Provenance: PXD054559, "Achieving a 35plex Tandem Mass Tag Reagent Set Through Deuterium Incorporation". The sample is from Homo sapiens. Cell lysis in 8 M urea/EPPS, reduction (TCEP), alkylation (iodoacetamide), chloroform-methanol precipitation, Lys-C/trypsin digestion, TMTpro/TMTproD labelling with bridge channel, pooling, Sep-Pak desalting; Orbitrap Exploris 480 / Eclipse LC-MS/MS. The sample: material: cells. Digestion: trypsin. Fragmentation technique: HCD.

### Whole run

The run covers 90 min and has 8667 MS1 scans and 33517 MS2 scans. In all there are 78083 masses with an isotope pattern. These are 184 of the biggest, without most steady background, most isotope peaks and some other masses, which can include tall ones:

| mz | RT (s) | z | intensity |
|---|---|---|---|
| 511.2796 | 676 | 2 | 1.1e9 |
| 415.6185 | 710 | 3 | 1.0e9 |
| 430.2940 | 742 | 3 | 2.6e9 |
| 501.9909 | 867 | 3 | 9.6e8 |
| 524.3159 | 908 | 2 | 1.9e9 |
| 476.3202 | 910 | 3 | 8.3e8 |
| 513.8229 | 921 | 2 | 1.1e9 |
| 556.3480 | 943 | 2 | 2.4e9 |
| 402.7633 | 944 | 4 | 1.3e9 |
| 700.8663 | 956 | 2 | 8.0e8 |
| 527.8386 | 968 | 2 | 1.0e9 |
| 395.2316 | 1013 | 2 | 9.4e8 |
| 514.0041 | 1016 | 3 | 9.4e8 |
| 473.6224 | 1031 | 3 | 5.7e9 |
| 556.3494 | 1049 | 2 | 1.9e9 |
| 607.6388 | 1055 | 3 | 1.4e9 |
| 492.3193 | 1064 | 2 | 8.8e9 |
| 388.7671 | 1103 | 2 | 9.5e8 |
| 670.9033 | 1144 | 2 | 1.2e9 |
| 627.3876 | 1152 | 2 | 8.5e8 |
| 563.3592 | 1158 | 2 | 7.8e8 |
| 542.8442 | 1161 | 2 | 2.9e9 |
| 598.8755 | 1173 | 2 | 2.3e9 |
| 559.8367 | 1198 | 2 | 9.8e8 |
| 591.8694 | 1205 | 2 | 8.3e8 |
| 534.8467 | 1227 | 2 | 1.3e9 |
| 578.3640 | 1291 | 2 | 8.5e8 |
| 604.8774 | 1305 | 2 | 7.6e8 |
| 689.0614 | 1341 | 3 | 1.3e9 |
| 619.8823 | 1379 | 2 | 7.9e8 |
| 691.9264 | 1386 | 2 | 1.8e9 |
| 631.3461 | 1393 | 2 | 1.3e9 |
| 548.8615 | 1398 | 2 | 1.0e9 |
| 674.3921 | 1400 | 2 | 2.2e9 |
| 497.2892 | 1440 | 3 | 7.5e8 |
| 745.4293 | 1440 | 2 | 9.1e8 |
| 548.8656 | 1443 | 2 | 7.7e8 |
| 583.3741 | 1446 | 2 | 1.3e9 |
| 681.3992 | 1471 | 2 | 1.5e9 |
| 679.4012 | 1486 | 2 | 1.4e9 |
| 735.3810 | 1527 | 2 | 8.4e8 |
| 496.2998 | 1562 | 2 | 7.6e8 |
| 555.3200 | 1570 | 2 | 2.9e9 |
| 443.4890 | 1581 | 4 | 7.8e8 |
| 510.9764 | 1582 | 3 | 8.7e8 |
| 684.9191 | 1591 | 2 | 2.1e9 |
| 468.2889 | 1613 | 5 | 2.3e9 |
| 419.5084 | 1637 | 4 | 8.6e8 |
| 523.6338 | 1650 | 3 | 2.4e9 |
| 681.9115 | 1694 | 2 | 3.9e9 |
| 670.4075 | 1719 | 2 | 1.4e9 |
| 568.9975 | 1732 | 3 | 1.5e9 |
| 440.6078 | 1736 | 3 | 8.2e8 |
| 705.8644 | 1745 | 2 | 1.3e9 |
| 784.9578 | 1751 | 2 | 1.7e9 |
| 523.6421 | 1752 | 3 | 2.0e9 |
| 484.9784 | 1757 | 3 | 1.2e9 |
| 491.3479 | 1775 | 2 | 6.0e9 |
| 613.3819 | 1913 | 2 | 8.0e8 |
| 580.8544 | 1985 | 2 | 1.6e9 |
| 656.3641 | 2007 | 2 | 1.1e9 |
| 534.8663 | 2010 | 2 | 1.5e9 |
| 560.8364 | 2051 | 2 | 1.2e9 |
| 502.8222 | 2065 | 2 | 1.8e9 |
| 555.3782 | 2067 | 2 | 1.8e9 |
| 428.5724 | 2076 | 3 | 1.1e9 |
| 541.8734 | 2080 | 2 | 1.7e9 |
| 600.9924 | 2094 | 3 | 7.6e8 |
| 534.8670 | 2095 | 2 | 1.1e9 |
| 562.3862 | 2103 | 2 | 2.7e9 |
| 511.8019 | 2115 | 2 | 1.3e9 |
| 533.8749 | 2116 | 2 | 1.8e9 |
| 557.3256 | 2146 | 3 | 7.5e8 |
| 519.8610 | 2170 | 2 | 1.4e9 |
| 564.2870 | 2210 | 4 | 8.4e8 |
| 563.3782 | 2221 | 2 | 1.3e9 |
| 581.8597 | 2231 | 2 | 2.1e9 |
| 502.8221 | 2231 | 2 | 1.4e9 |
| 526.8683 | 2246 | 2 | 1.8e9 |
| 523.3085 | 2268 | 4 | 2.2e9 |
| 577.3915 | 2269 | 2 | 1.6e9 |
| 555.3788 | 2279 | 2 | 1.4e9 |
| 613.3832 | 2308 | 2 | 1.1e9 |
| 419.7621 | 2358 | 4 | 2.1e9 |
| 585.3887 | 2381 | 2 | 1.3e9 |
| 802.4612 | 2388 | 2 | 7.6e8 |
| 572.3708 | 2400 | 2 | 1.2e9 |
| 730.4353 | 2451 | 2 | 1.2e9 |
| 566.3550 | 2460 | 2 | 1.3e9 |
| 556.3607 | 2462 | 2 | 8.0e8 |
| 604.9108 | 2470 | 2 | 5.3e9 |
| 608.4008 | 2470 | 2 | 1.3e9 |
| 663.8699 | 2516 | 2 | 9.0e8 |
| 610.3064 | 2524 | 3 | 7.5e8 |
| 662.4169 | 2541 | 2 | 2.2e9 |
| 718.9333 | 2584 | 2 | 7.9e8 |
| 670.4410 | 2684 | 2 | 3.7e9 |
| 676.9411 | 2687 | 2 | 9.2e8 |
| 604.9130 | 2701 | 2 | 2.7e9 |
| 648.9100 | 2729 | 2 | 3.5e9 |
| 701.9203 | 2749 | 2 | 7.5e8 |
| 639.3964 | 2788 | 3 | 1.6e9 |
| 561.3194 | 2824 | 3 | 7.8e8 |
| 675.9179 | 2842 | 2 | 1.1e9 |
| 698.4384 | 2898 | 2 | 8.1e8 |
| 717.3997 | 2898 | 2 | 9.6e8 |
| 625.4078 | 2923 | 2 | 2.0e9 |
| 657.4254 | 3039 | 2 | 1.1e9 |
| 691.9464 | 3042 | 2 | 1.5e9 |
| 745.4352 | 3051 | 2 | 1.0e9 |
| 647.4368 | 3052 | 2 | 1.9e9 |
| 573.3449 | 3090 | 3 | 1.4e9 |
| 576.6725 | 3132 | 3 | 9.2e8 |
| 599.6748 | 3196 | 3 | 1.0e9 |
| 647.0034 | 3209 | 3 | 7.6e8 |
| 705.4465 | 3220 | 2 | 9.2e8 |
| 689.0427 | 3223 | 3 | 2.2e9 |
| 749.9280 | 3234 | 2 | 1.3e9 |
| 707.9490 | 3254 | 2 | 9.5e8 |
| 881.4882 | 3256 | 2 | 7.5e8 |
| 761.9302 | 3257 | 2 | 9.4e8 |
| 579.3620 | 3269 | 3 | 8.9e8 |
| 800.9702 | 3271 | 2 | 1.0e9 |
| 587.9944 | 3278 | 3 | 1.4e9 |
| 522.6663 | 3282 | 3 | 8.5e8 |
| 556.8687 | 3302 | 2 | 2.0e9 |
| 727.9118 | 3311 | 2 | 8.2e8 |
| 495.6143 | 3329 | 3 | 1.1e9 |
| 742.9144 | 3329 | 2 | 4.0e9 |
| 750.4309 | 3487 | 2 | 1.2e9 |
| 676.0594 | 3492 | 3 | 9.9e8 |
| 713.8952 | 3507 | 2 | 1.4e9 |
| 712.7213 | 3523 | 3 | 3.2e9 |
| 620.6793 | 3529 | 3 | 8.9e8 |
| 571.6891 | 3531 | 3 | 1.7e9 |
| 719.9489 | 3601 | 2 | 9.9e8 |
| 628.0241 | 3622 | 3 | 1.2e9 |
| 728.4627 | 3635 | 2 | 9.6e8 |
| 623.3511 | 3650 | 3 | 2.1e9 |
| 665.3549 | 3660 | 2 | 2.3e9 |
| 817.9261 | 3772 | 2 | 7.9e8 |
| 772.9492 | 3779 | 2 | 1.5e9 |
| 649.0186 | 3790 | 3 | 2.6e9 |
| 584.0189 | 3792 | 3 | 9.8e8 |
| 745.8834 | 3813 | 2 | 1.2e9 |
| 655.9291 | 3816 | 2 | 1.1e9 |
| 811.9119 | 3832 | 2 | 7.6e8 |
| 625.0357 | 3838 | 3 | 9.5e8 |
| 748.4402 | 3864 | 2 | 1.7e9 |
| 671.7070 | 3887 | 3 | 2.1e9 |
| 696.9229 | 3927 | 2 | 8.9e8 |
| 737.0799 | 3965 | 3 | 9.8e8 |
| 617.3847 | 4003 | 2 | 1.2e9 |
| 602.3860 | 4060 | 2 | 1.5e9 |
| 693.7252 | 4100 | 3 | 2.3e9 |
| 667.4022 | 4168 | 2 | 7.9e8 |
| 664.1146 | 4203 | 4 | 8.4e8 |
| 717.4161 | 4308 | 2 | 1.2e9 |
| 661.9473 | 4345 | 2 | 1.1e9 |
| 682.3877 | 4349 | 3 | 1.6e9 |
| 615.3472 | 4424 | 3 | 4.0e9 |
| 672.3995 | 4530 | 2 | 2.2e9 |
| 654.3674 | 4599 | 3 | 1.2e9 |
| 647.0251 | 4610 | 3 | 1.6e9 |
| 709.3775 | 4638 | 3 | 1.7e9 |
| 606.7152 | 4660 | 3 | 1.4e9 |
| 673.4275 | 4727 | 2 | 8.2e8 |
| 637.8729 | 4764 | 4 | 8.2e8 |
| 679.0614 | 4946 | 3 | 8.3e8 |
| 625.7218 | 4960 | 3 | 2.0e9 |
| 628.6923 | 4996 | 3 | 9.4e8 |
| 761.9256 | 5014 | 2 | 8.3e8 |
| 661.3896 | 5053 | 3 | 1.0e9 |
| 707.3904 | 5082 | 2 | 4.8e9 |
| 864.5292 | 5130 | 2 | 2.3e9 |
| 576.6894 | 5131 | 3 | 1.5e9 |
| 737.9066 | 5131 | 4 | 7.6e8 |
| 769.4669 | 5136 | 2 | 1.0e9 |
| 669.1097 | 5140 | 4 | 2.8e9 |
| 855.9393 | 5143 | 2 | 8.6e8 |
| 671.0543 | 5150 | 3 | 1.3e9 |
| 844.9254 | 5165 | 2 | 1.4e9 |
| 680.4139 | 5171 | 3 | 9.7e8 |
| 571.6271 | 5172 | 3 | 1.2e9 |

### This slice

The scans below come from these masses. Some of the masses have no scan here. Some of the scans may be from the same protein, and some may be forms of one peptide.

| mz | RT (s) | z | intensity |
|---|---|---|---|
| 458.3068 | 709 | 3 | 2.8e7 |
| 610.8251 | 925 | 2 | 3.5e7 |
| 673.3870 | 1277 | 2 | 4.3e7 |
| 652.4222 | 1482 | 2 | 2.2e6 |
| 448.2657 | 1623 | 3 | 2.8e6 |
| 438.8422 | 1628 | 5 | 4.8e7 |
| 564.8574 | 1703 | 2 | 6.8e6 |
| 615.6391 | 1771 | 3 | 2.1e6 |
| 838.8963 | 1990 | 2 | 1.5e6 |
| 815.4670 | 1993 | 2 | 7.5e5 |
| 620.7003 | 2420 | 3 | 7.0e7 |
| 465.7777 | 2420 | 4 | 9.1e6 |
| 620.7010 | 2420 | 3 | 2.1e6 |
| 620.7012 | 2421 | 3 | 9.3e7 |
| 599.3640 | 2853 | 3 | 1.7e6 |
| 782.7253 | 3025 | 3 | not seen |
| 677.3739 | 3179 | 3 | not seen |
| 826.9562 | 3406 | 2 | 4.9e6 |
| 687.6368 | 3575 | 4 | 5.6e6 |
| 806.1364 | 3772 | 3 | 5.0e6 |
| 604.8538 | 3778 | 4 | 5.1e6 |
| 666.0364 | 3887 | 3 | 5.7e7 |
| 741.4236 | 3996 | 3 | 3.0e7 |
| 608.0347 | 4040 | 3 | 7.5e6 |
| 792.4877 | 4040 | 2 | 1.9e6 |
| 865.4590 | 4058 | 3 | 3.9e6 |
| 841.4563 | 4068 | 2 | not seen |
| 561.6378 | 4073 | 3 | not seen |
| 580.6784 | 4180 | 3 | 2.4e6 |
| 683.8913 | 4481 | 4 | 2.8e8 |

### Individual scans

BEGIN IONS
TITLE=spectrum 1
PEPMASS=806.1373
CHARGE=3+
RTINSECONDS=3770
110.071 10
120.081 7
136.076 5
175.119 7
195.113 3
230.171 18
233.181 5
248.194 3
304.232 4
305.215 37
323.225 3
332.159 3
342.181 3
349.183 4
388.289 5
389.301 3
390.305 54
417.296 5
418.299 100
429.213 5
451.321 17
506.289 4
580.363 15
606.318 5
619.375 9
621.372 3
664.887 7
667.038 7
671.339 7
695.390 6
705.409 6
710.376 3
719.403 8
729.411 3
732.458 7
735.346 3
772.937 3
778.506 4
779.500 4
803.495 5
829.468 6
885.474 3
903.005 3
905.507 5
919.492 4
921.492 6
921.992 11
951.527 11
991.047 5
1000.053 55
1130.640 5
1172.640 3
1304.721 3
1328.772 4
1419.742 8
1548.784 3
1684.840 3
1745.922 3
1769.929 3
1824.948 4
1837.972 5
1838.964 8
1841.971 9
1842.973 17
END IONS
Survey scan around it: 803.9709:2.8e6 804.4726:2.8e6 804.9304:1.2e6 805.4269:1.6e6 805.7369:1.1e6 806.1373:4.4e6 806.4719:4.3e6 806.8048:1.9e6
Ions assigned: 451.32 y1, 580.36 y2, 695.39 y3, 621.37 y5^2, 1328.77 y6, 664.89 y6^2, 729.41 y7^2, 829.47 y9^2, 903.01 y10^2, 951.53 y11^2, 1000.05 y12^2, 667.04 y12^3, 418.30 b1, 991.05 y12-H2O^2, 390.31 a1, 195.11 int(PP), 332.16 int(PFS), 342.18 int(PPF), 429.21 int(PPFS), 671.34 int(PPFSLE), 120.08 imm F, 305.22 intact tag
Leading candidate: (tmtpro)-IPPFSLESNK(tmtpro)DEK(tmtpro)
Assignment confidence: near certain
Protein: Polymerase delta-interacting protein 2 (POLDIP2, Q9Y2S7)

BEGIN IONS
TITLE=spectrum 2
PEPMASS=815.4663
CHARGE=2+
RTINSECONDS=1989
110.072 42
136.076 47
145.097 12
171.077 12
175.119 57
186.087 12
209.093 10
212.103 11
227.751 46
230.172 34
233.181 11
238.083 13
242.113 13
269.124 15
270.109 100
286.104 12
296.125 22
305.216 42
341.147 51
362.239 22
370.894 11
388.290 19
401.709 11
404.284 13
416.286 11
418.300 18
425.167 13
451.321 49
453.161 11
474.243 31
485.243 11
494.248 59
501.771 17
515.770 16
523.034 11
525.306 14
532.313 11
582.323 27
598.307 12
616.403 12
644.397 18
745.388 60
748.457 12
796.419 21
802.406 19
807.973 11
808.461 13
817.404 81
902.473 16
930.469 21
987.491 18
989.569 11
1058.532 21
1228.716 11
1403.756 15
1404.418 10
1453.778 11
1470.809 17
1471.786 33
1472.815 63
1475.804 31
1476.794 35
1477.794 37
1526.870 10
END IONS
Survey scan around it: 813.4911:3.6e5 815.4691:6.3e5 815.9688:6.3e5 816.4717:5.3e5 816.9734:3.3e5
Ions assigned: no assignments
Leading candidate: none found

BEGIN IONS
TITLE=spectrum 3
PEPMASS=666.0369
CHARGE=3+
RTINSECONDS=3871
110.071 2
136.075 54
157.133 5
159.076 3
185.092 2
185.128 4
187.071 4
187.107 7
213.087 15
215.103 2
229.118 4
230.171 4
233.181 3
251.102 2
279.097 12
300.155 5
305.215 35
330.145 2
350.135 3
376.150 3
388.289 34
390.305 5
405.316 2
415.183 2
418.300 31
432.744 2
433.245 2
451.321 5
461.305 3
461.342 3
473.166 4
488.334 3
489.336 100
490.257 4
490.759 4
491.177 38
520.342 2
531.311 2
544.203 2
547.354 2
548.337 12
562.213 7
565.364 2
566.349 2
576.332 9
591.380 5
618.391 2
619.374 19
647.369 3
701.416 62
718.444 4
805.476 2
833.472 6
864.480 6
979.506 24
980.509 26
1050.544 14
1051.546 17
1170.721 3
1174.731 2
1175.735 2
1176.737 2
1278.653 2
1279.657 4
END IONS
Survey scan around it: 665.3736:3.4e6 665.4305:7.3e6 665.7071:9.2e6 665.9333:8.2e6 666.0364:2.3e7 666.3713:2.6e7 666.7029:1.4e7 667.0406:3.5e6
Ions assigned: 451.32 y1, 548.34 y2, 619.37 y3, 718.44 y4, 833.47 y5, 418.30 b1, 489.34 b2, 701.42 b4, 864.48 b5, 979.51 b6, 1050.54 b7, 1278.65 b9, 531.31 y2-NH3, 390.31 a1, 461.34 a2, 157.13 int(AL-CO), 159.08 int(DA-CO), 185.09 int(PD-CO), 185.13 int(AL), 187.07 int(DA), 187.11 int(DV-CO), 213.09 int(PD), 215.10 int(DV), 229.12 int(LD), 251.10 int(DY-CO), 279.10 int(DY), 300.16 int(DAL), 350.14 int(YDA), 376.15 int(PDY), 415.18 int(DALD), 491.18 int(PDYD), 562.21 int(PDYDA), 136.08 imm Y, 305.22 intact tag, 980.51 b6 isotope, 1051.55 b7 isotope
Leading candidate: (tmtpro)-LAPDYDALDVAN(-nh3)K(tmtpro)
Assignment confidence: likely
Protein: Large ribosomal subunit protein uL23 (RPL23A, P62750), if the peptide is right

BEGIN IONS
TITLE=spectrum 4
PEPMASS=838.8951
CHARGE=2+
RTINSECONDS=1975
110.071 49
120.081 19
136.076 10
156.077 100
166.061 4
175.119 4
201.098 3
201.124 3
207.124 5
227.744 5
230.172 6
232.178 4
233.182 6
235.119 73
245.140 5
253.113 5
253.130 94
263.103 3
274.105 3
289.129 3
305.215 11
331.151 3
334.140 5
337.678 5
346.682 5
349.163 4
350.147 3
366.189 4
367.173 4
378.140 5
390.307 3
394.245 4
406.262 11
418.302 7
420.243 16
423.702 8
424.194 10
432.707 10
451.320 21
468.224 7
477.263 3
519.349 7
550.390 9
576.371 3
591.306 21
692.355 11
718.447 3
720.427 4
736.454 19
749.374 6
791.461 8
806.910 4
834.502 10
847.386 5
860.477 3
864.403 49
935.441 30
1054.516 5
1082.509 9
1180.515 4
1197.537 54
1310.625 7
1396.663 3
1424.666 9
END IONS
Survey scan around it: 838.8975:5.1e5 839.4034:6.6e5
Ions assigned: 156.08 y1, 253.13 y2, 367.17 y3, 420.24 b1, 477.26 b2, 591.31 b3, 692.36 b4, 749.37 b5, 864.40 b6, 935.44 b7, 1082.51 b8, 1197.54 b9, 1310.63 b10, 1424.67 b11, 235.12 y2-H2O, 349.16 y3-H2O, 350.15 y3-NH3, 1180.52 b9-NH3, 1054.52 a8, 1396.66 a11, 263.10 int(FD), 274.11 int(TGD), 334.14 int(DAF), 110.07 imm H, 120.08 imm F, 305.22 intact tag
Leading candidate: (tmtpro)-DGNTGDAFDINPH
Assignment confidence: near certain
Protein: Protocadherin Fat 1 (FAT1, Q14517)

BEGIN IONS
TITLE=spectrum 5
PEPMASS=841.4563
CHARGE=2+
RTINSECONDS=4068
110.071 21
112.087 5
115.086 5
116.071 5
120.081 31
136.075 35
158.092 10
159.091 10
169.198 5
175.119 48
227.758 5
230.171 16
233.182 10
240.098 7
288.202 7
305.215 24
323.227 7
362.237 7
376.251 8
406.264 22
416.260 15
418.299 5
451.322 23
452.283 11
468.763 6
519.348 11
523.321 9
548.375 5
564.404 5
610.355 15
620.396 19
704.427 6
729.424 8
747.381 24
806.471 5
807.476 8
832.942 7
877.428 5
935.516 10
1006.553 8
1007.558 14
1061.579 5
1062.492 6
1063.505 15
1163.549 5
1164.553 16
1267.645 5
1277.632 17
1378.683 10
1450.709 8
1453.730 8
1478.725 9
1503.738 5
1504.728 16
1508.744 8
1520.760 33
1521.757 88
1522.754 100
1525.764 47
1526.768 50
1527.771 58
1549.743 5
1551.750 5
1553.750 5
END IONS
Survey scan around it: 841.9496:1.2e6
Ions assigned: 175.12 y1, 288.20 y2, 416.26 y3, 747.38 y6, 1062.49 y8, 1163.55 y9, 406.26 b1, 519.35 b2, 620.40 b3, 806.47 b4, 935.52 b5, 1006.55 b6, 158.09 y1-NH3, 832.94 parent-NH3^2, 112.09 imm R-NH3, 159.09 imm W, 305.22 intact tag
Leading candidate: (tmtpro)-TLTWEAMEQIR
Assignment confidence: very likely
Protein: Neugrin (NGRN, Q9NPE2)

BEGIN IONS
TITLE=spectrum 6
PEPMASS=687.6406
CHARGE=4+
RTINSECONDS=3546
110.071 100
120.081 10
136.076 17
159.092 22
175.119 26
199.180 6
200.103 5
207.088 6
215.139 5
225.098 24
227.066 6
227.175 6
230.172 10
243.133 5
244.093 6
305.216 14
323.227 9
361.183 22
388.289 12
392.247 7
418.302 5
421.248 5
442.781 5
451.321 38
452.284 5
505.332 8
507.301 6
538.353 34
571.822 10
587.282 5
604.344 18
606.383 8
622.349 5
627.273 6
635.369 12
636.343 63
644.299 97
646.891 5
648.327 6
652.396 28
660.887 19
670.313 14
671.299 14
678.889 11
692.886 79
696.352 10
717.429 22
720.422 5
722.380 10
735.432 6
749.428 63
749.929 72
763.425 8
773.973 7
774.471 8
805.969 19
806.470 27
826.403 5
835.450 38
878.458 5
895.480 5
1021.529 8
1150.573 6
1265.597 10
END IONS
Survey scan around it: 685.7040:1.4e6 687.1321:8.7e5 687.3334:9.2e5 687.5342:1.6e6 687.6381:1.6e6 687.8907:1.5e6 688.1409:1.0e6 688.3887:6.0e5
Ions assigned: 451.32 y1, 538.35 y2, 652.40 y3, 895.48 y5, 442.78 b2^2, 507.30 b3^2, 571.82 b4^2, 636.34 b5^2, 692.89 b6^2, 749.43 b7^2, 805.97 b8^2, 635.37 y3-NH3, 763.43 y4-NH3, 878.46 y5-NH3, 305.22 intact tag, 749.93 b7^2 isotope, 806.47 b8^2 isotope
Leading candidate: (tmtpro)-K(tmtpro)M(ox)EEEILLLEDQNSK(tmtpro)
Assignment confidence: near certain
Protein: Myosin-10 (MYH10, P35580)

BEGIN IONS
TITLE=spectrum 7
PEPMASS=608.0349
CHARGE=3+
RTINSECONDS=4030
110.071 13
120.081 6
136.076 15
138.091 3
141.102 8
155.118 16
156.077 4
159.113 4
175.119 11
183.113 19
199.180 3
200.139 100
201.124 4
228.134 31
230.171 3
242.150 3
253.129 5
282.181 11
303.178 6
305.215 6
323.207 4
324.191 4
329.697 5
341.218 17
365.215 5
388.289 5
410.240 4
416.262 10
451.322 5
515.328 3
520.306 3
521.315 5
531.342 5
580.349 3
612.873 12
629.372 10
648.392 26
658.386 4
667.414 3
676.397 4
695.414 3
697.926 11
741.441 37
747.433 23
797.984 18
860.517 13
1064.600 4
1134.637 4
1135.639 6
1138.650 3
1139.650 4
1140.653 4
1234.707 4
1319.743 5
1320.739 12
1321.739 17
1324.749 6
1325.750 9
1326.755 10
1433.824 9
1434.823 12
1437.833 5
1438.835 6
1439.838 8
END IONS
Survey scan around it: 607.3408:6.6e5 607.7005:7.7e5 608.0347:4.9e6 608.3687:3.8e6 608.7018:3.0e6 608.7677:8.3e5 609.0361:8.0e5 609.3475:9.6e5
Ions assigned: 175.12 y1, 303.18 y3, 416.26 y4, 515.33 y5, 629.37 y6, 531.34 y7^2, 612.87 y8^2, 648.39 y9^2, 697.93 y10^2, 741.44 y11^2, 797.98 y12^2, 228.13 b2, 341.22 b3, 323.21 b3-H2O, 324.19 b3-NH3, 410.24 b4-H2O, 580.35 b6-H2O, 200.14 a2, 183.11 int(LS-H2O), 201.12 int(LS), 242.15 int(IGA), 667.41 int(AYK(tmtpro)), 136.08 imm Y, 305.22 intact tag
Leading candidate: NLLSVAYK(tmtpro)NVIGAR
Assignment confidence: near certain
Protein: 14-3-3 protein epsilon (YWHAE, P62258)

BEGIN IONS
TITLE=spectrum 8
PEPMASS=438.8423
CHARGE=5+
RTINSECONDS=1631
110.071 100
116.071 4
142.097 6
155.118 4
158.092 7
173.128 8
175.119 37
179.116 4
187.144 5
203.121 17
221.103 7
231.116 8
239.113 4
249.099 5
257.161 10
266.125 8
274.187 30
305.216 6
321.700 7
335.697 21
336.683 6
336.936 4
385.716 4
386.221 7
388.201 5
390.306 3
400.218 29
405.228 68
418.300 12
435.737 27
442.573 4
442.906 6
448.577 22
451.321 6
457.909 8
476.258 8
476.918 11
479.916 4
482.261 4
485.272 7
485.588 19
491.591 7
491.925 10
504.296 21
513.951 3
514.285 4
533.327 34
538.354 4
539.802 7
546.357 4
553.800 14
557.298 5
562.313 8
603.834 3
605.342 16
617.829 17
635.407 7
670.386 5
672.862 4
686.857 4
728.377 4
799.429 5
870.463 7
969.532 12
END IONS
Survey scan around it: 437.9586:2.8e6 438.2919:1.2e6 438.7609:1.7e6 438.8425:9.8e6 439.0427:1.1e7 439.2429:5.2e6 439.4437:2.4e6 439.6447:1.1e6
Ions assigned: 175.12 y1, 274.19 y2, 405.23 y3, 203.12 y3^2, 504.30 y4, 605.34 y5, 418.30 b1, 533.33 b2, 670.39 b3, 335.70 b3^2, 799.43 b4, 400.22 b4^2, 870.46 b5, 435.74 b5^2, 969.53 b6, 485.27 b6^2, 553.80 b7^2, 617.83 b8^2, 457.91 b9^3, 491.59 b10^3, 158.09 y1-NH3, 257.16 y2-NH3, 388.20 y3-NH3, 728.38 b10-NH3^2, 390.31 a1, 221.10 int(HT-H2O), 231.12 int(VM), 239.11 int(HT), 266.13 int(HQ), 110.07 imm H, 305.22 intact tag, 491.93 b10^3 isotope
Leading candidate: (tmtpro)-LDHEAVHQHTLTVMVR
Assignment confidence: near certain
Protein: Protocadherin Fat 1 (FAT1, Q14517)

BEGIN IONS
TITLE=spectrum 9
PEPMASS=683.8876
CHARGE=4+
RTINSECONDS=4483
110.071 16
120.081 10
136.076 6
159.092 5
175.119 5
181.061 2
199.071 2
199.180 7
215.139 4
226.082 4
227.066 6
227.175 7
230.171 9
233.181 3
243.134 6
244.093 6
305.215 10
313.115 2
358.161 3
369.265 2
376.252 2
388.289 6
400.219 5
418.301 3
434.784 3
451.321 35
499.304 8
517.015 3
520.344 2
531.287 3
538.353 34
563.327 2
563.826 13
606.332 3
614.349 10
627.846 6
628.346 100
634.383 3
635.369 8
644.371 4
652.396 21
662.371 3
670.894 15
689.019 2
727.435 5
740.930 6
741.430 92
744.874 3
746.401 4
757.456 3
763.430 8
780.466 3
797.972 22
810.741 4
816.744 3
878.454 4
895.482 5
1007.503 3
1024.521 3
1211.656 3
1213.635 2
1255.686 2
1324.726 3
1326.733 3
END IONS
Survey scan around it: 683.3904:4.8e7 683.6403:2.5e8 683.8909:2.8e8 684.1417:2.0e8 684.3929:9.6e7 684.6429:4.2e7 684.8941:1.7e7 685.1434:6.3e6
Ions assigned: 451.32 y1, 538.35 y2, 652.40 y3, 895.48 y5, 1024.52 y6, 369.27 b1^2, 434.78 b2^2, 499.30 b3^2, 563.83 b4^2, 1255.69 b5, 628.35 b5^2, 741.43 b7^2, 797.97 b8^2, 520.34 y2-H2O, 634.38 y3-H2O, 635.37 y3-NH3, 763.43 y4-NH3, 878.45 y5-NH3, 1007.50 y6-NH3, 199.18 int(IL-CO), 215.14 int(EI-CO), 227.18 int(IL), 243.13 int(EI), 244.09 int(DQ), 358.16 int(LED), 305.22 intact tag
Leading candidate: (tmtpro)-K(tmtpro)MEEEILLLEDQNSK(tmtpro) via the M+1 peak
Assignment confidence: very likely
Protein: Myosin-10 (MYH10, P35580)

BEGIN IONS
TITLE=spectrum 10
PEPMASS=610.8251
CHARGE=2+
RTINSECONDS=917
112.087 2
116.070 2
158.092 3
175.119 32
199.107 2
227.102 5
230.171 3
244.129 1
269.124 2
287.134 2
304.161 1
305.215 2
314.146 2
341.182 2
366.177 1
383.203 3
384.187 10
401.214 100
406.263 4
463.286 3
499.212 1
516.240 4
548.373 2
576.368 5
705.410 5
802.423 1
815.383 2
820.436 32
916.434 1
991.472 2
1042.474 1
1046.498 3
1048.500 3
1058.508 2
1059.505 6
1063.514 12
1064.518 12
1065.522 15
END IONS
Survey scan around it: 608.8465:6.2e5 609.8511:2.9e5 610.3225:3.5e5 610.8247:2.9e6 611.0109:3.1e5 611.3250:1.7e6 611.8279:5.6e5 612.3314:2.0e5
Ions assigned: 175.12 y1, 304.16 y2, 401.21 y3, 516.24 y4, 815.38 y7, 406.26 b1, 463.29 b2, 576.37 b3, 705.41 b4, 820.44 b5, 158.09 y1-NH3, 287.13 y2-NH3, 383.20 y3-H2O, 384.19 y3-NH3, 499.21 y4-NH3, 802.42 b5-H2O, 548.37 a3, 199.11 int(PE-CO), 227.10 int(PE), 112.09 imm R-NH3, 305.22 intact tag
Leading candidate: (tmtpro)-TGLEDPER
Assignment confidence: near certain
Protein: Myosin-10 (MYH10, P35580)

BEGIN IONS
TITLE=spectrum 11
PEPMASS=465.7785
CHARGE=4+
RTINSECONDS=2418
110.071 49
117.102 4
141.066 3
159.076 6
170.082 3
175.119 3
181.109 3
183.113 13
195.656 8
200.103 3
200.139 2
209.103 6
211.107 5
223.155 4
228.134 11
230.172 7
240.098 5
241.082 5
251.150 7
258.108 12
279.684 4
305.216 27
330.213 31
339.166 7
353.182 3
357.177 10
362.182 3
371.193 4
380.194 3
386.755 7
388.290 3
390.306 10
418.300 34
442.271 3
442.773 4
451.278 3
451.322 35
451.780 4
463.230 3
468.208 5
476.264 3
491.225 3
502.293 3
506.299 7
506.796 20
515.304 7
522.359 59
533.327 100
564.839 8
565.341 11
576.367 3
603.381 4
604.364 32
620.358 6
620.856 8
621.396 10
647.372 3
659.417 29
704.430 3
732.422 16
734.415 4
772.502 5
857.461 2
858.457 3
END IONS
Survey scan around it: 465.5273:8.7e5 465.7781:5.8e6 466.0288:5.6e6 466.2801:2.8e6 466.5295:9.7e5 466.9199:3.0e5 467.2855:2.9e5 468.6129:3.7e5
Ions assigned: 451.32 y1, 522.36 y2, 659.42 y3, 330.21 y3^2, 772.50 y4, 386.76 y4^2, 451.28 y5^2, 515.30 y6^2, 564.84 y7^2, 418.30 b1, 533.33 b2, 604.36 b3, 732.42 b4, 442.27 y5-H2O^2, 506.30 y6-H2O^2, 506.80 y6-NH3^2, 620.36 y8-NH3^2, 390.31 a1, 576.37 a3, 704.43 a4, 181.11 int(HA-CO), 200.10 int(AQ), 200.14 int(QV-CO), 209.10 int(HA), 223.16 int(LH-CO), 228.13 int(QV), 240.10 int(QE-H2O), 251.15 int(LH), 258.11 int(QE), 339.17 int(VQE-H2O), 353.18 int(QEL-H2O), 357.18 int(VQE), 362.18 int(ELH-H2O), 371.19 int(QEL), 380.19 int(ELH), 110.07 imm H, 305.22 intact tag, 442.77 y5-H2O^2 isotope, 565.34 y7^2 isotope, 620.86 y8-NH3^2 isotope
Leading candidate: (tmtpro)-LDAQVQELHAK(tmtpro)
Assignment confidence: near certain
Protein: Myosin-10 (MYH10, P35580)

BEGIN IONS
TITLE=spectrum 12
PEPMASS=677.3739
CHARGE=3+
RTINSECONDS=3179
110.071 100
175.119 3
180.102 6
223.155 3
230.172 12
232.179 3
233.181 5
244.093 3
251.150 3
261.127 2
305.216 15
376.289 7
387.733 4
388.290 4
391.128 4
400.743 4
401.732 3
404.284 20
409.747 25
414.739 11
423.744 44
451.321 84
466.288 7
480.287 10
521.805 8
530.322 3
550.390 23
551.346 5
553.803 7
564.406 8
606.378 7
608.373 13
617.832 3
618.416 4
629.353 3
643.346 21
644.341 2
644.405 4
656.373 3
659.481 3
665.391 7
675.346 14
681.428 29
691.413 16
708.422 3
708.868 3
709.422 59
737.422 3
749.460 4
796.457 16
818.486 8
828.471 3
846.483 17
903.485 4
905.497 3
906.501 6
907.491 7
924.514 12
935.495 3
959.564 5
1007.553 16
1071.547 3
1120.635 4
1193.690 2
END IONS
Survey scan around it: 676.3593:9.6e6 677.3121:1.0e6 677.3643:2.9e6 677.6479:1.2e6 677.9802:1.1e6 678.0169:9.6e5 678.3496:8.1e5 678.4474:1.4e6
Ions assigned: 451.32 y1, 550.39 y2, 681.43 y3, 796.46 y4, 924.51 y5, 1071.55 y6, 404.28 b1, 551.35 b2, 608.37 b3, 709.42 b4, 846.48 b5, 423.74 b5^2, 959.56 b6, 480.29 b6^2, 553.80 b7^2, 617.83 b8^2, 675.35 b9^2, 906.50 y5-H2O, 907.49 y5-NH3, 1007.55 y6-CH4SO, 1120.64 y7-CH4SO, 691.41 b4-H2O, 828.47 b5-H2O, 414.74 b5-H2O^2, 376.29 a1, 818.49 a5, 223.16 int(HL-CO), 244.09 int(QD), 251.15 int(HL), 261.13 int(LM(ox)), 391.13 int(M(ox)QD), 110.07 imm H, 305.22 intact tag
Leading candidate: (tmtpro)-VFGTHLM(ox)QDMVK(tmtpro)
Assignment confidence: near certain
Protein: N-alpha-acetyltransferase 35, NatC auxiliary subunit (NAA35, Q5VZE5)

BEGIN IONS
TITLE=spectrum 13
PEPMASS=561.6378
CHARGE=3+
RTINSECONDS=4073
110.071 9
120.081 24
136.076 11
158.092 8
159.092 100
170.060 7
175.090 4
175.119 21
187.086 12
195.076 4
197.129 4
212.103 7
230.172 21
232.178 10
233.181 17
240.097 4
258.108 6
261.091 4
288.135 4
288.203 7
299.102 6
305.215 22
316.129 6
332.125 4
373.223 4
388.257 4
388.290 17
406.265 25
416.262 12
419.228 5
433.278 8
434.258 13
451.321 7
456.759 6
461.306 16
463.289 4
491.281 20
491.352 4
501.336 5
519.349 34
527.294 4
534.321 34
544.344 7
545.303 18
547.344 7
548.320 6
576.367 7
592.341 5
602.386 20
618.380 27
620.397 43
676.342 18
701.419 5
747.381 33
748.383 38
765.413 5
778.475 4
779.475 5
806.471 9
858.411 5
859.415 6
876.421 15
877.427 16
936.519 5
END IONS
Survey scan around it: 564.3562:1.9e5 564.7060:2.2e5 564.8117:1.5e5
Ions assigned: 175.12 y1, 288.20 y2, 416.26 y3, 545.30 y4, 676.34 y5, 747.38 y6, 876.42 y7, 406.27 b1, 519.35 b2, 620.40 b3, 806.47 b4, 158.09 y1-NH3, 527.29 y4-H2O, 858.41 y7-H2O, 501.34 b2-H2O, 602.39 b3-H2O, 491.35 a2, 778.48 a4, 240.10 int(EQ-H2O), 258.11 int(EQ), 261.09 int(ME), 288.14 int(TW), 316.13 int(WE), 332.13 int(EAM), 159.09 imm W, 305.22 intact tag, 748.38 y6 isotope, 779.48 a4 isotope, 859.42 y7-H2O isotope, 877.43 y7 isotope
Leading candidate: (tmtpro)-TLTWEAMEQIR via the M+1 peak
Assignment confidence: near certain
Protein: Neugrin (NGRN, Q9NPE2)

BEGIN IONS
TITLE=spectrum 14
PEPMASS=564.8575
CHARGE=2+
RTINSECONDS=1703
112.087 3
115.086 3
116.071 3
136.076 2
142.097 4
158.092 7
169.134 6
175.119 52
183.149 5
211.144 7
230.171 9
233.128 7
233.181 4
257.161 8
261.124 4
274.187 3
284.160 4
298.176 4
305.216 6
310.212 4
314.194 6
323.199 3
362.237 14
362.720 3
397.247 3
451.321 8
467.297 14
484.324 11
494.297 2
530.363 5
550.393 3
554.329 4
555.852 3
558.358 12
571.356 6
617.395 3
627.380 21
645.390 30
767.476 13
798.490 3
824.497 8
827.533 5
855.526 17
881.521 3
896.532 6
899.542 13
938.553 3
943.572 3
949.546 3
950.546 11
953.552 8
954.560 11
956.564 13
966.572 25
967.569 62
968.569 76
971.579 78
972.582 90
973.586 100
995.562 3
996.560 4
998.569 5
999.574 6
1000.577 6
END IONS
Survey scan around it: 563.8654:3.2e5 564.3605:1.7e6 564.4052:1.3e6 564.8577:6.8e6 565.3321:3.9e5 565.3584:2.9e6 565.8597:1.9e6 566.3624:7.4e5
Ions assigned: 175.12 y1, 274.19 y2, 484.32 y4, 571.36 y5, 767.48 y7, 362.24 b1, 558.36 b3, 645.39 b4, 855.53 b6, 158.09 y1-NH3, 257.16 y2-NH3, 467.30 y4-NH3, 554.33 y5-NH3, 627.38 b4-H2O, 530.36 a3, 617.40 a4, 827.53 a6, 555.85 parent-H2O^2, 284.16 int(PVS), 298.18 int(SPL), 310.21 int(PLV), 397.25 int(VSPL), 494.30 int(PVSPL), 112.09 imm R-NH3, 305.22 intact tag
Leading candidate: (tmtpro)-GPVSPLVR
Assignment confidence: near certain
Protein: Zinc finger HIT domain-containing protein 2 (ZNHIT2, Q9UHR6)

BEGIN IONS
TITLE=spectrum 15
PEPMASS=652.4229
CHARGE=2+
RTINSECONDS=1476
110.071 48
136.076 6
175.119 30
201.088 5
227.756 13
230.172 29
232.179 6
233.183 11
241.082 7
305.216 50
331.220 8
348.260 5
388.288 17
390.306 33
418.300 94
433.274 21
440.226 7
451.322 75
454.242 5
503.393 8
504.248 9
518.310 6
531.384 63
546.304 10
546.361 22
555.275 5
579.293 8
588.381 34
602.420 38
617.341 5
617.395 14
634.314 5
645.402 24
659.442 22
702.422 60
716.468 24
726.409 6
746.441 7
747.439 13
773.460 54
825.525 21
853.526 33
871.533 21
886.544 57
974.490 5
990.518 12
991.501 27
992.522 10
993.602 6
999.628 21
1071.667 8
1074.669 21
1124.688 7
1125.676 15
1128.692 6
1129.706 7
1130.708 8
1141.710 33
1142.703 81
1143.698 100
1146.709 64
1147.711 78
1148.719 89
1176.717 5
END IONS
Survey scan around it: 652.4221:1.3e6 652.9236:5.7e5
Ions assigned: 451.32 y1, 588.38 y2, 645.40 y3, 702.42 y4, 773.46 y5, 886.54 y6, 418.30 b1, 531.38 b2, 602.42 b3, 659.44 b4, 716.47 b5, 853.53 b6, 390.31 a1, 503.39 a2, 825.53 a6, 110.07 imm H, 305.22 intact tag
Leading candidate: (tmtpro)-LLAGGHK(tmtpro)
Assignment confidence: likely
Runners-up: (tmtpro)-LIAGGHK(tmtpro) (long shot)
The sequence fits with Ile and with Leu.
Protein: N-alpha-acetyltransferase 35, NatC auxiliary subunit (NAA35, Q5VZE5) (or a close relative)

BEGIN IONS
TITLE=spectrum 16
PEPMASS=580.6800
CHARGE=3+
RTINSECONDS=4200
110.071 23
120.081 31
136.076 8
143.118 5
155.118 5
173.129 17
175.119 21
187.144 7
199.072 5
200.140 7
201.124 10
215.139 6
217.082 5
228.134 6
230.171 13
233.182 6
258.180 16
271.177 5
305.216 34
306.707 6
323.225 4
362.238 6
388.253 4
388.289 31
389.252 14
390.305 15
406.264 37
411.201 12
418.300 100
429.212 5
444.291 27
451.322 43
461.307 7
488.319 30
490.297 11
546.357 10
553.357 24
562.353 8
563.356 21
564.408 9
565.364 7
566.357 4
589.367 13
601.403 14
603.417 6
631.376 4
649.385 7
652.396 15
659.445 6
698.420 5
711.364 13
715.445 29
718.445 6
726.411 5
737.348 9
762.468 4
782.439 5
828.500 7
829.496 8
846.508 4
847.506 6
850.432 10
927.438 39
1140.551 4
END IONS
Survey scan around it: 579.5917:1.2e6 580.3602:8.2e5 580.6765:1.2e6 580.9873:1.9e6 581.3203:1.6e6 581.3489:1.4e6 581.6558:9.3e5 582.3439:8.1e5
Against scan 1, the neutral mass is about 676.37 Da lighter. Recurring here: that scan's b1 and y1. Shifted by that mass: scan 1's y6 to 652.40 (y3 here).
Ions assigned: 451.32 y1, 565.36 y2, 652.40 y3, 418.30 b1, 846.51 b5, 828.50 b5-H2O, 390.31 a1, 429.21 int(PPFS), 120.08 imm F, 305.22 intact tag
Leading candidate: (tmtpro)-IPPFSLESNK(tmtpro)
Assignment confidence: near certain
Protein: Polymerase delta-interacting protein 2 (POLDIP2, Q9Y2S7)

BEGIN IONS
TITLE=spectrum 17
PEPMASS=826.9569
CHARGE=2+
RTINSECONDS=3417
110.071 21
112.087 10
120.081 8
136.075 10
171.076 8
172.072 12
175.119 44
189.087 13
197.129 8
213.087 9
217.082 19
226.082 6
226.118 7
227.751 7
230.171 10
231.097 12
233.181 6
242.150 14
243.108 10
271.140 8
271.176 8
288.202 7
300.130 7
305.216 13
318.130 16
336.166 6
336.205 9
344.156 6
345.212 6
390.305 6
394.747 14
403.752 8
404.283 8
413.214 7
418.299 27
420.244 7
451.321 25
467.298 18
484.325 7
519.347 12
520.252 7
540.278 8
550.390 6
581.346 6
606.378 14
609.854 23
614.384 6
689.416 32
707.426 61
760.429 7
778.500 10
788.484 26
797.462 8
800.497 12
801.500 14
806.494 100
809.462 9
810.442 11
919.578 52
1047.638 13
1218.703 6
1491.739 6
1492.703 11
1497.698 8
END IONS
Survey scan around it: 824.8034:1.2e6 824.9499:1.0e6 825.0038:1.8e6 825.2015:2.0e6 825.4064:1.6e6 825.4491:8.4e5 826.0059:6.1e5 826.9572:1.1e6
Ions assigned: 418.30 b1, 519.35 b2, 606.38 b3, 707.43 b4, 806.49 b5, 919.58 b6, 1047.64 b7, 1218.70 b9, 231.10 y2-H2O, 318.13 y3-H2O, 689.42 b4-H2O, 788.48 b5-H2O, 390.31 a1, 778.50 a5, 171.08 int(TS-H2O), 172.07 int(NG), 189.09 int(TS), 217.08 int(SE), 242.15 int(LQ), 243.11 int(QN), 271.14 int(NGV), 300.13 int(QNG), 413.21 int(LQNG), 305.22 intact tag
Leading candidate: (tmtpro)-LTSTVLQNGVSET
Assignment confidence: near certain
Protein: RNA polymerase II-associated protein 1 (RPAP1, Q9BWH6)

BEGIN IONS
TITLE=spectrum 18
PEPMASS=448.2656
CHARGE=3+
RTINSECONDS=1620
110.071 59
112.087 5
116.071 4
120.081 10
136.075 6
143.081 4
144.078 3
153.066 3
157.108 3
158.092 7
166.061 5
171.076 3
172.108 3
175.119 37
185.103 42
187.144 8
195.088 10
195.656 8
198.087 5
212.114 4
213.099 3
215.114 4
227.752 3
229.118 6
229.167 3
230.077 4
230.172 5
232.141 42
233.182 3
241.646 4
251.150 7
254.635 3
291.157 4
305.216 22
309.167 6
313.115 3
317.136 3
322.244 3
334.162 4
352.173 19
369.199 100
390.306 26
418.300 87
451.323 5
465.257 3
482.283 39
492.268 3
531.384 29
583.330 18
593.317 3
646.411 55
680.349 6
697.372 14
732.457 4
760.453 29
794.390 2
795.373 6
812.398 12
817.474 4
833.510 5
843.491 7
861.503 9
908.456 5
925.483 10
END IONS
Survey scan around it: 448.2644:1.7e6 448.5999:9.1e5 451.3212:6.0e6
Ions assigned: 175.12 y1, 232.14 y2, 369.20 y3, 185.10 y3^2, 482.28 y4, 241.65 y4^2, 583.33 y5, 697.37 y6, 812.40 y7, 925.48 y8, 309.17 y8^3, 418.30 b1, 531.38 b2, 646.41 b3, 760.45 b4, 861.50 b5, 157.11 y1-H2O, 158.09 y1-NH3, 215.11 y2-NH3, 352.17 y3-NH3, 465.26 y4-NH3, 680.35 y6-NH3, 794.39 y7-H2O, 795.37 y7-NH3, 908.46 y8-NH3, 843.49 b5-H2O, 390.31 a1, 732.46 a4, 833.51 a5, 195.09 int(HG), 229.12 int(LD), 230.08 int(DN), 251.15 int(IH), 110.07 imm H, 112.09 imm R-NH3, 305.22 intact tag
Leading candidate: (tmtpro)-ILDNTIHGR
Assignment confidence: near certain
Protein: COP9 signalosome complex subunit 2 (COPS2, P61201)

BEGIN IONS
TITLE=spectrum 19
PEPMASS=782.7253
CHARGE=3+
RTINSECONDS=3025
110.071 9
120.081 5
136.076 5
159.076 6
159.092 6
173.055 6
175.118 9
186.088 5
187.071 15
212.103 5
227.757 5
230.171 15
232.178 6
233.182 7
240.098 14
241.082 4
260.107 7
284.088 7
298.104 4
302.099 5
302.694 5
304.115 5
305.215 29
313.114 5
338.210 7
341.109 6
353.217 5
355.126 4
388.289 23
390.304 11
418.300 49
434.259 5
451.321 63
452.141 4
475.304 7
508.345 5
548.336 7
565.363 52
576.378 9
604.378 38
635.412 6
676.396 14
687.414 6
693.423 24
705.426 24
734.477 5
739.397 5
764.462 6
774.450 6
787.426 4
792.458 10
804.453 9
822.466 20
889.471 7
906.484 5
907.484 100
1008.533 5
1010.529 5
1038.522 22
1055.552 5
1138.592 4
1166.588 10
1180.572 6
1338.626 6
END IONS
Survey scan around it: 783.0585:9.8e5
Ions assigned: 451.32 y1, 565.36 y2, 693.42 y3, 822.47 y4, 1008.53 y6, 1180.57 y8, 418.30 b1, 604.38 b2, 705.43 b3, 792.46 b4, 907.48 b5, 1038.52 b6, 1166.59 b7, 1338.63 b9, 548.34 y2-NH3, 676.40 y3-NH3, 804.45 y4-H2O, 687.41 b3-H2O, 774.45 b4-H2O, 889.47 b5-H2O, 390.30 a1, 576.38 a2, 764.46 a4, 1010.53 a6, 1138.59 a7, 159.08 int(GE-CO), 173.06 int(GD), 186.09 int(QG), 187.07 int(GE), 260.11 int(MQ), 284.09 int(DGE-H2O), 302.10 int(DGE), 304.12 int(TSD), 159.09 imm W, 305.22 intact tag
Leading candidate: (tmtpro)-LWTSDMQGDGEEQNK(tmtpro)
Assignment confidence: near certain
Protein: 14-3-3 protein epsilon (YWHAE, P62258)

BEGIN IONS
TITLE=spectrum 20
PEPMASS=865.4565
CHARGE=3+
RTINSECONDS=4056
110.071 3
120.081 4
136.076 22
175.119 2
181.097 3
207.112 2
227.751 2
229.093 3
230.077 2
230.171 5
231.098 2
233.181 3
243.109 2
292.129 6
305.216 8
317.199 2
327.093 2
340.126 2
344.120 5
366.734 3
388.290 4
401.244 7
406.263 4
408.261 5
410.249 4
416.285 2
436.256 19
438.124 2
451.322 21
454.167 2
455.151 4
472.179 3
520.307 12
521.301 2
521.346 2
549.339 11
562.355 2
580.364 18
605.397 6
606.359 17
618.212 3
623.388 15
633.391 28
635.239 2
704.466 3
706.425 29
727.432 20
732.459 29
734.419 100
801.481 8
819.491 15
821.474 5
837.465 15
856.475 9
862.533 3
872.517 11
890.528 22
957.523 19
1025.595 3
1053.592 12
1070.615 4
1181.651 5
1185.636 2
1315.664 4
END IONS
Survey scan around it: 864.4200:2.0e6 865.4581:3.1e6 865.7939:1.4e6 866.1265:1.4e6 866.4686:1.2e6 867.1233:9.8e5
Ions assigned: 451.32 y1, 580.36 y2, 727.43 y3, 856.48 y4, 957.52 y5, 1070.62 y6, 1185.64 y7, 406.26 b1, 520.31 b2, 633.39 b3, 732.46 b4, 819.49 b5, 890.53 b6, 1053.59 b7, 1181.65 b8, 562.36 y2-H2O, 801.48 b5-H2O, 872.52 b6-H2O, 605.40 a3, 704.47 a4, 862.53 a6, 1025.60 a7, 229.09 int(NN), 230.08 int(ND), 231.10 int(TE), 243.11 int(QN), 292.13 int(YQ), 344.12 int(NND), 472.18 int(QNND), 120.08 imm F, 136.08 imm Y, 305.22 intact tag
Leading candidate: (tmtpro)-TNLVSAYQNNDITEFEK(tmtpro)
Assignment confidence: near certain
Protein: COP9 signalosome complex subunit 2 (COPS2, P61201)

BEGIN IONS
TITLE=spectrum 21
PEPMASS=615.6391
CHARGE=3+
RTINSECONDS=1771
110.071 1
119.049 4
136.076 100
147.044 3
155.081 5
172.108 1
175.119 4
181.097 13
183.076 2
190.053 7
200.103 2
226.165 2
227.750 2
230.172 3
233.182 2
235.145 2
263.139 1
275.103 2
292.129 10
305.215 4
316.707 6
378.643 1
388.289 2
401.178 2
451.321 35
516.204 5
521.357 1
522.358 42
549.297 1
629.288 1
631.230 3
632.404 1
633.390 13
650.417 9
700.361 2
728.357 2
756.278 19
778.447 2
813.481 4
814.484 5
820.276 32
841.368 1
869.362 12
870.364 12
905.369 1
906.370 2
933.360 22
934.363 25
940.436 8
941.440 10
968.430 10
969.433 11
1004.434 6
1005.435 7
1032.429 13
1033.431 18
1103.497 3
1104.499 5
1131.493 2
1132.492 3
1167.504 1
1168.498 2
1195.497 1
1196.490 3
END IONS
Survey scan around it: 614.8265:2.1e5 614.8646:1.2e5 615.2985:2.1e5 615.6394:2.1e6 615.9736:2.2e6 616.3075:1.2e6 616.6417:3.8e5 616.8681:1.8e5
Ions assigned: 451.32 y1, 226.17 y1^2, 522.36 y2, 650.42 y3, 813.48 y4, 190.05 b1, 820.28 b6, 933.36 b7, 1032.43 b8, 1195.50 b9, 632.40 y3-H2O, 633.39 y3-NH3, 756.28 b6-CH4SO, 869.36 b7-CH4SO, 968.43 b8-CH4SO, 1131.49 b9-CH4SO, 905.37 a7, 1004.43 a8, 1167.50 a9, 172.11 int(QA-CO), 200.10 int(QA), 235.15 int(VY-CO), 263.14 int(VY), 292.13 int(YQ), 401.18 int(DRE), 516.20 int(DDRE), 136.08 imm Y, 305.22 intact tag, 870.36 b7-CH4SO isotope, 906.37 a7 isotope, 934.36 b7 isotope, 969.43 b8-CH4SO isotope, 1005.44 a8 isotope, 1168.50 a9 isotope
Leading candidate: (ac)-M(ox)DDREDLVYQAK(tmtpro)
Assignment confidence: near certain
Protein: 14-3-3 protein epsilon (YWHAE, P62258)

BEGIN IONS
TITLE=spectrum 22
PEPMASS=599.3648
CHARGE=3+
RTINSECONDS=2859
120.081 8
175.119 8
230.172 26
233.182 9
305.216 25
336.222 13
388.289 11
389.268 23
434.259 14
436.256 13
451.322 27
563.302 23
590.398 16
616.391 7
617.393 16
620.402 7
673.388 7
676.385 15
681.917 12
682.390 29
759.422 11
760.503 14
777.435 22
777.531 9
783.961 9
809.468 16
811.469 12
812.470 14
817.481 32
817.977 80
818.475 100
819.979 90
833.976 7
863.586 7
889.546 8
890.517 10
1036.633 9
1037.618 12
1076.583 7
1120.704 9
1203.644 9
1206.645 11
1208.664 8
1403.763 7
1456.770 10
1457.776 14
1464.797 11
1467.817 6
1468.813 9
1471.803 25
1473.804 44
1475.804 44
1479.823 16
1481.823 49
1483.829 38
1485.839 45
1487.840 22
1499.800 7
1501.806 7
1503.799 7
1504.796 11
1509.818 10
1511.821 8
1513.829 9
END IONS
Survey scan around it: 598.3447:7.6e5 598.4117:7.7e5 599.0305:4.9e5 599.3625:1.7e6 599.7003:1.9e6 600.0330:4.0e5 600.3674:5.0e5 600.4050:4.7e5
Ions assigned: 175.12 y1, 1120.70 y7, 617.39 y8^2, 681.92 y9^2, 434.26 b1, 563.30 b2, 676.39 b3, 777.44 b4, 890.52 b5, 590.40 y2-NH3, 889.55 y5-NH3, 759.42 b4-H2O, 305.22 intact tag
Leading candidate: (tmtpro)-EEITILDAK(tmtpro)R
Assignment confidence: very likely
Protein: FH2 domain-containing protein 1 (FHDC1, Q9C0D6)

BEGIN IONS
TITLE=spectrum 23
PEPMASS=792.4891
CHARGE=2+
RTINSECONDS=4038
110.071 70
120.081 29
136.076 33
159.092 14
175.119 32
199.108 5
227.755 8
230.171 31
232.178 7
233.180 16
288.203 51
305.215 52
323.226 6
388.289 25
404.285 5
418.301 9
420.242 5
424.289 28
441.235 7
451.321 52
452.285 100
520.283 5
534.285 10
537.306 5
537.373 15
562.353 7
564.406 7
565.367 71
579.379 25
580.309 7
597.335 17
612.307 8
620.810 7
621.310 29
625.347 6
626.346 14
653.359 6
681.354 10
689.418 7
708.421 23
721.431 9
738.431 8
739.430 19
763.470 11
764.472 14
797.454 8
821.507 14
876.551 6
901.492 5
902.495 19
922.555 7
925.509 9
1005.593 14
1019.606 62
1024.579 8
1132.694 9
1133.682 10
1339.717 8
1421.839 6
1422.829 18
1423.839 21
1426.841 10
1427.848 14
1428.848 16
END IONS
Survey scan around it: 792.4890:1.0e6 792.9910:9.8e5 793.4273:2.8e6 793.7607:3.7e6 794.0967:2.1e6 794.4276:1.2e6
Ions assigned: 451.32 y1, 579.38 y2, 708.42 y3, 821.51 y4, 922.56 y5, 1019.61 y6, 1132.69 y7, 452.29 b1, 565.37 b2, 763.47 b4, 876.55 b5, 1005.59 b6, 562.35 y2-NH3, 424.29 a1, 537.37 a2, 441.24 int(PTLE), 120.08 imm F, 305.22 intact tag
Leading candidate: (tmtpro)-FLPTLEQK(tmtpro)
Assignment confidence: near certain
Protein: Neugrin (NGRN, Q9NPE2)

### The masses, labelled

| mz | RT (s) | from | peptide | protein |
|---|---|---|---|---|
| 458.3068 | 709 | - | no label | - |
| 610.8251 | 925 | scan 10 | (tmtpro)-TGLEDPER | MYH10 |
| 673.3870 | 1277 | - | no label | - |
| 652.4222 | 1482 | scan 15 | (tmtpro)-LLAGGHK(tmtpro) (I or L uncertain) | NAA35 (or a close relative) |
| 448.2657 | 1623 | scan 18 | (tmtpro)-ILDNTIHGR | COPS2 |
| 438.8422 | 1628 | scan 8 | (tmtpro)-LDHEAVHQHTLTVMVR | FAT1 |
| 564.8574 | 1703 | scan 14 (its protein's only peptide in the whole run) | (tmtpro)-GPVSPLVR | ZNHIT2 (rests on one peptide) |
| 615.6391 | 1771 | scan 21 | (ac)-M(ox)DDREDLVYQAK(tmtpro) | YWHAE |
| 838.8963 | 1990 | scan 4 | (tmtpro)-DGNTGDAFDINPH | FAT1 |
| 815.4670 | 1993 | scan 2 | no label | - |
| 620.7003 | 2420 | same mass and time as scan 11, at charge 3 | (tmtpro)-LDAQVQELHAK(tmtpro) | MYH10 |
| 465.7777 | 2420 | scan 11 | (tmtpro)-LDAQVQELHAK(tmtpro) | MYH10 |
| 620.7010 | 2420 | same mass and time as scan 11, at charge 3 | (tmtpro)-LDAQVQELHAK(tmtpro) | MYH10 |
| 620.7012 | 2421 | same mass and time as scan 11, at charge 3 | (tmtpro)-LDAQVQELHAK(tmtpro) | MYH10 |
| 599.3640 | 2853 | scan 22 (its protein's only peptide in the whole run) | (tmtpro)-EEITILDAK(tmtpro)R | FHDC1 (rests on one peptide) |
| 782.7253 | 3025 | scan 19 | (tmtpro)-LWTSDMQGDGEEQNK(tmtpro) | YWHAE |
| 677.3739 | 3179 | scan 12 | (tmtpro)-VFGTHLM(ox)QDMVK(tmtpro) | NAA35 |
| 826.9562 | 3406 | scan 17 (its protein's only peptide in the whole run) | (tmtpro)-LTSTVLQNGVSET | RPAP1 (rests on one peptide) |
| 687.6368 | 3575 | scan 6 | (tmtpro)-K(tmtpro)M(ox)EEEILLLEDQNSK(tmtpro) | MYH10 |
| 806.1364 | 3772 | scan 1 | (tmtpro)-IPPFSLESNK(tmtpro)DEK(tmtpro) | POLDIP2 |
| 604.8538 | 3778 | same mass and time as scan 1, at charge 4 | (tmtpro)-IPPFSLESNK(tmtpro)DEK(tmtpro) | POLDIP2 |
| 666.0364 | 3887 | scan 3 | (tmtpro)-LAPDYDALDVAN(-nh3)K(tmtpro) (uncertain) | RPL23A, if the peptide is right |
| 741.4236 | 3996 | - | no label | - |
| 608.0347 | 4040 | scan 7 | NLLSVAYK(tmtpro)NVIGAR | YWHAE |
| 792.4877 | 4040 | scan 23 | (tmtpro)-FLPTLEQK(tmtpro) | NGRN |
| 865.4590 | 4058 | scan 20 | (tmtpro)-TNLVSAYQNNDITEFEK(tmtpro) | COPS2 |
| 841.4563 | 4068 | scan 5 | (tmtpro)-TLTWEAMEQIR | NGRN |
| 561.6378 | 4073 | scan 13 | (tmtpro)-TLTWEAMEQIR via the M+1 peak | NGRN |
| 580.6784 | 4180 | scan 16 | (tmtpro)-IPPFSLESNK(tmtpro) | POLDIP2 |
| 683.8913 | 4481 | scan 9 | (tmtpro)-K(tmtpro)MEEEILLLEDQNSK(tmtpro) via the M+1 peak | MYH10 |

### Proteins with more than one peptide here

- Scans 1 and 16: 2 peptides of Polymerase delta-interacting protein 2 (POLDIP2, Q9Y2S7). These scans cover residues 348-360 of its 368 residues.
- Scans 4 and 8: 2 peptides of Protocadherin Fat 1 (FAT1, Q14517). These scans cover residues 1520-1535 and 1703-1715 of its 4588 residues.
- Scans 5, 13 and 23: 2 peptides of Neugrin (NGRN, Q9NPE2). These scans cover residues 82-92 and 126-133 of its 291 residues.
- Scans 6, 9, 10 and 11: 3 peptides of Myosin-10 (MYH10, P35580). These scans cover residues 5-12, 982-996 and 1257-1267 of its 1976 residues.
- Scans 7, 19 and 21: 3 peptides of 14-3-3 protein epsilon (YWHAE, P62258). These scans cover residues 1-12, 43-56 and 230-244 of its 255 residues.
- Scans 12 and 15: 2 peptides of N-alpha-acetyltransferase 35, NatC auxiliary subunit (NAA35, Q5VZE5). These scans cover residues 382-393 and 696-702 of its 725 residues. 1 of the peptides could also come from a close relative.
- Scans 18 and 20: 2 peptides of COP9 signalosome complex subunit 2 (COPS2, P61201). These scans cover residues 312-328 and 393-401 of its 443 residues.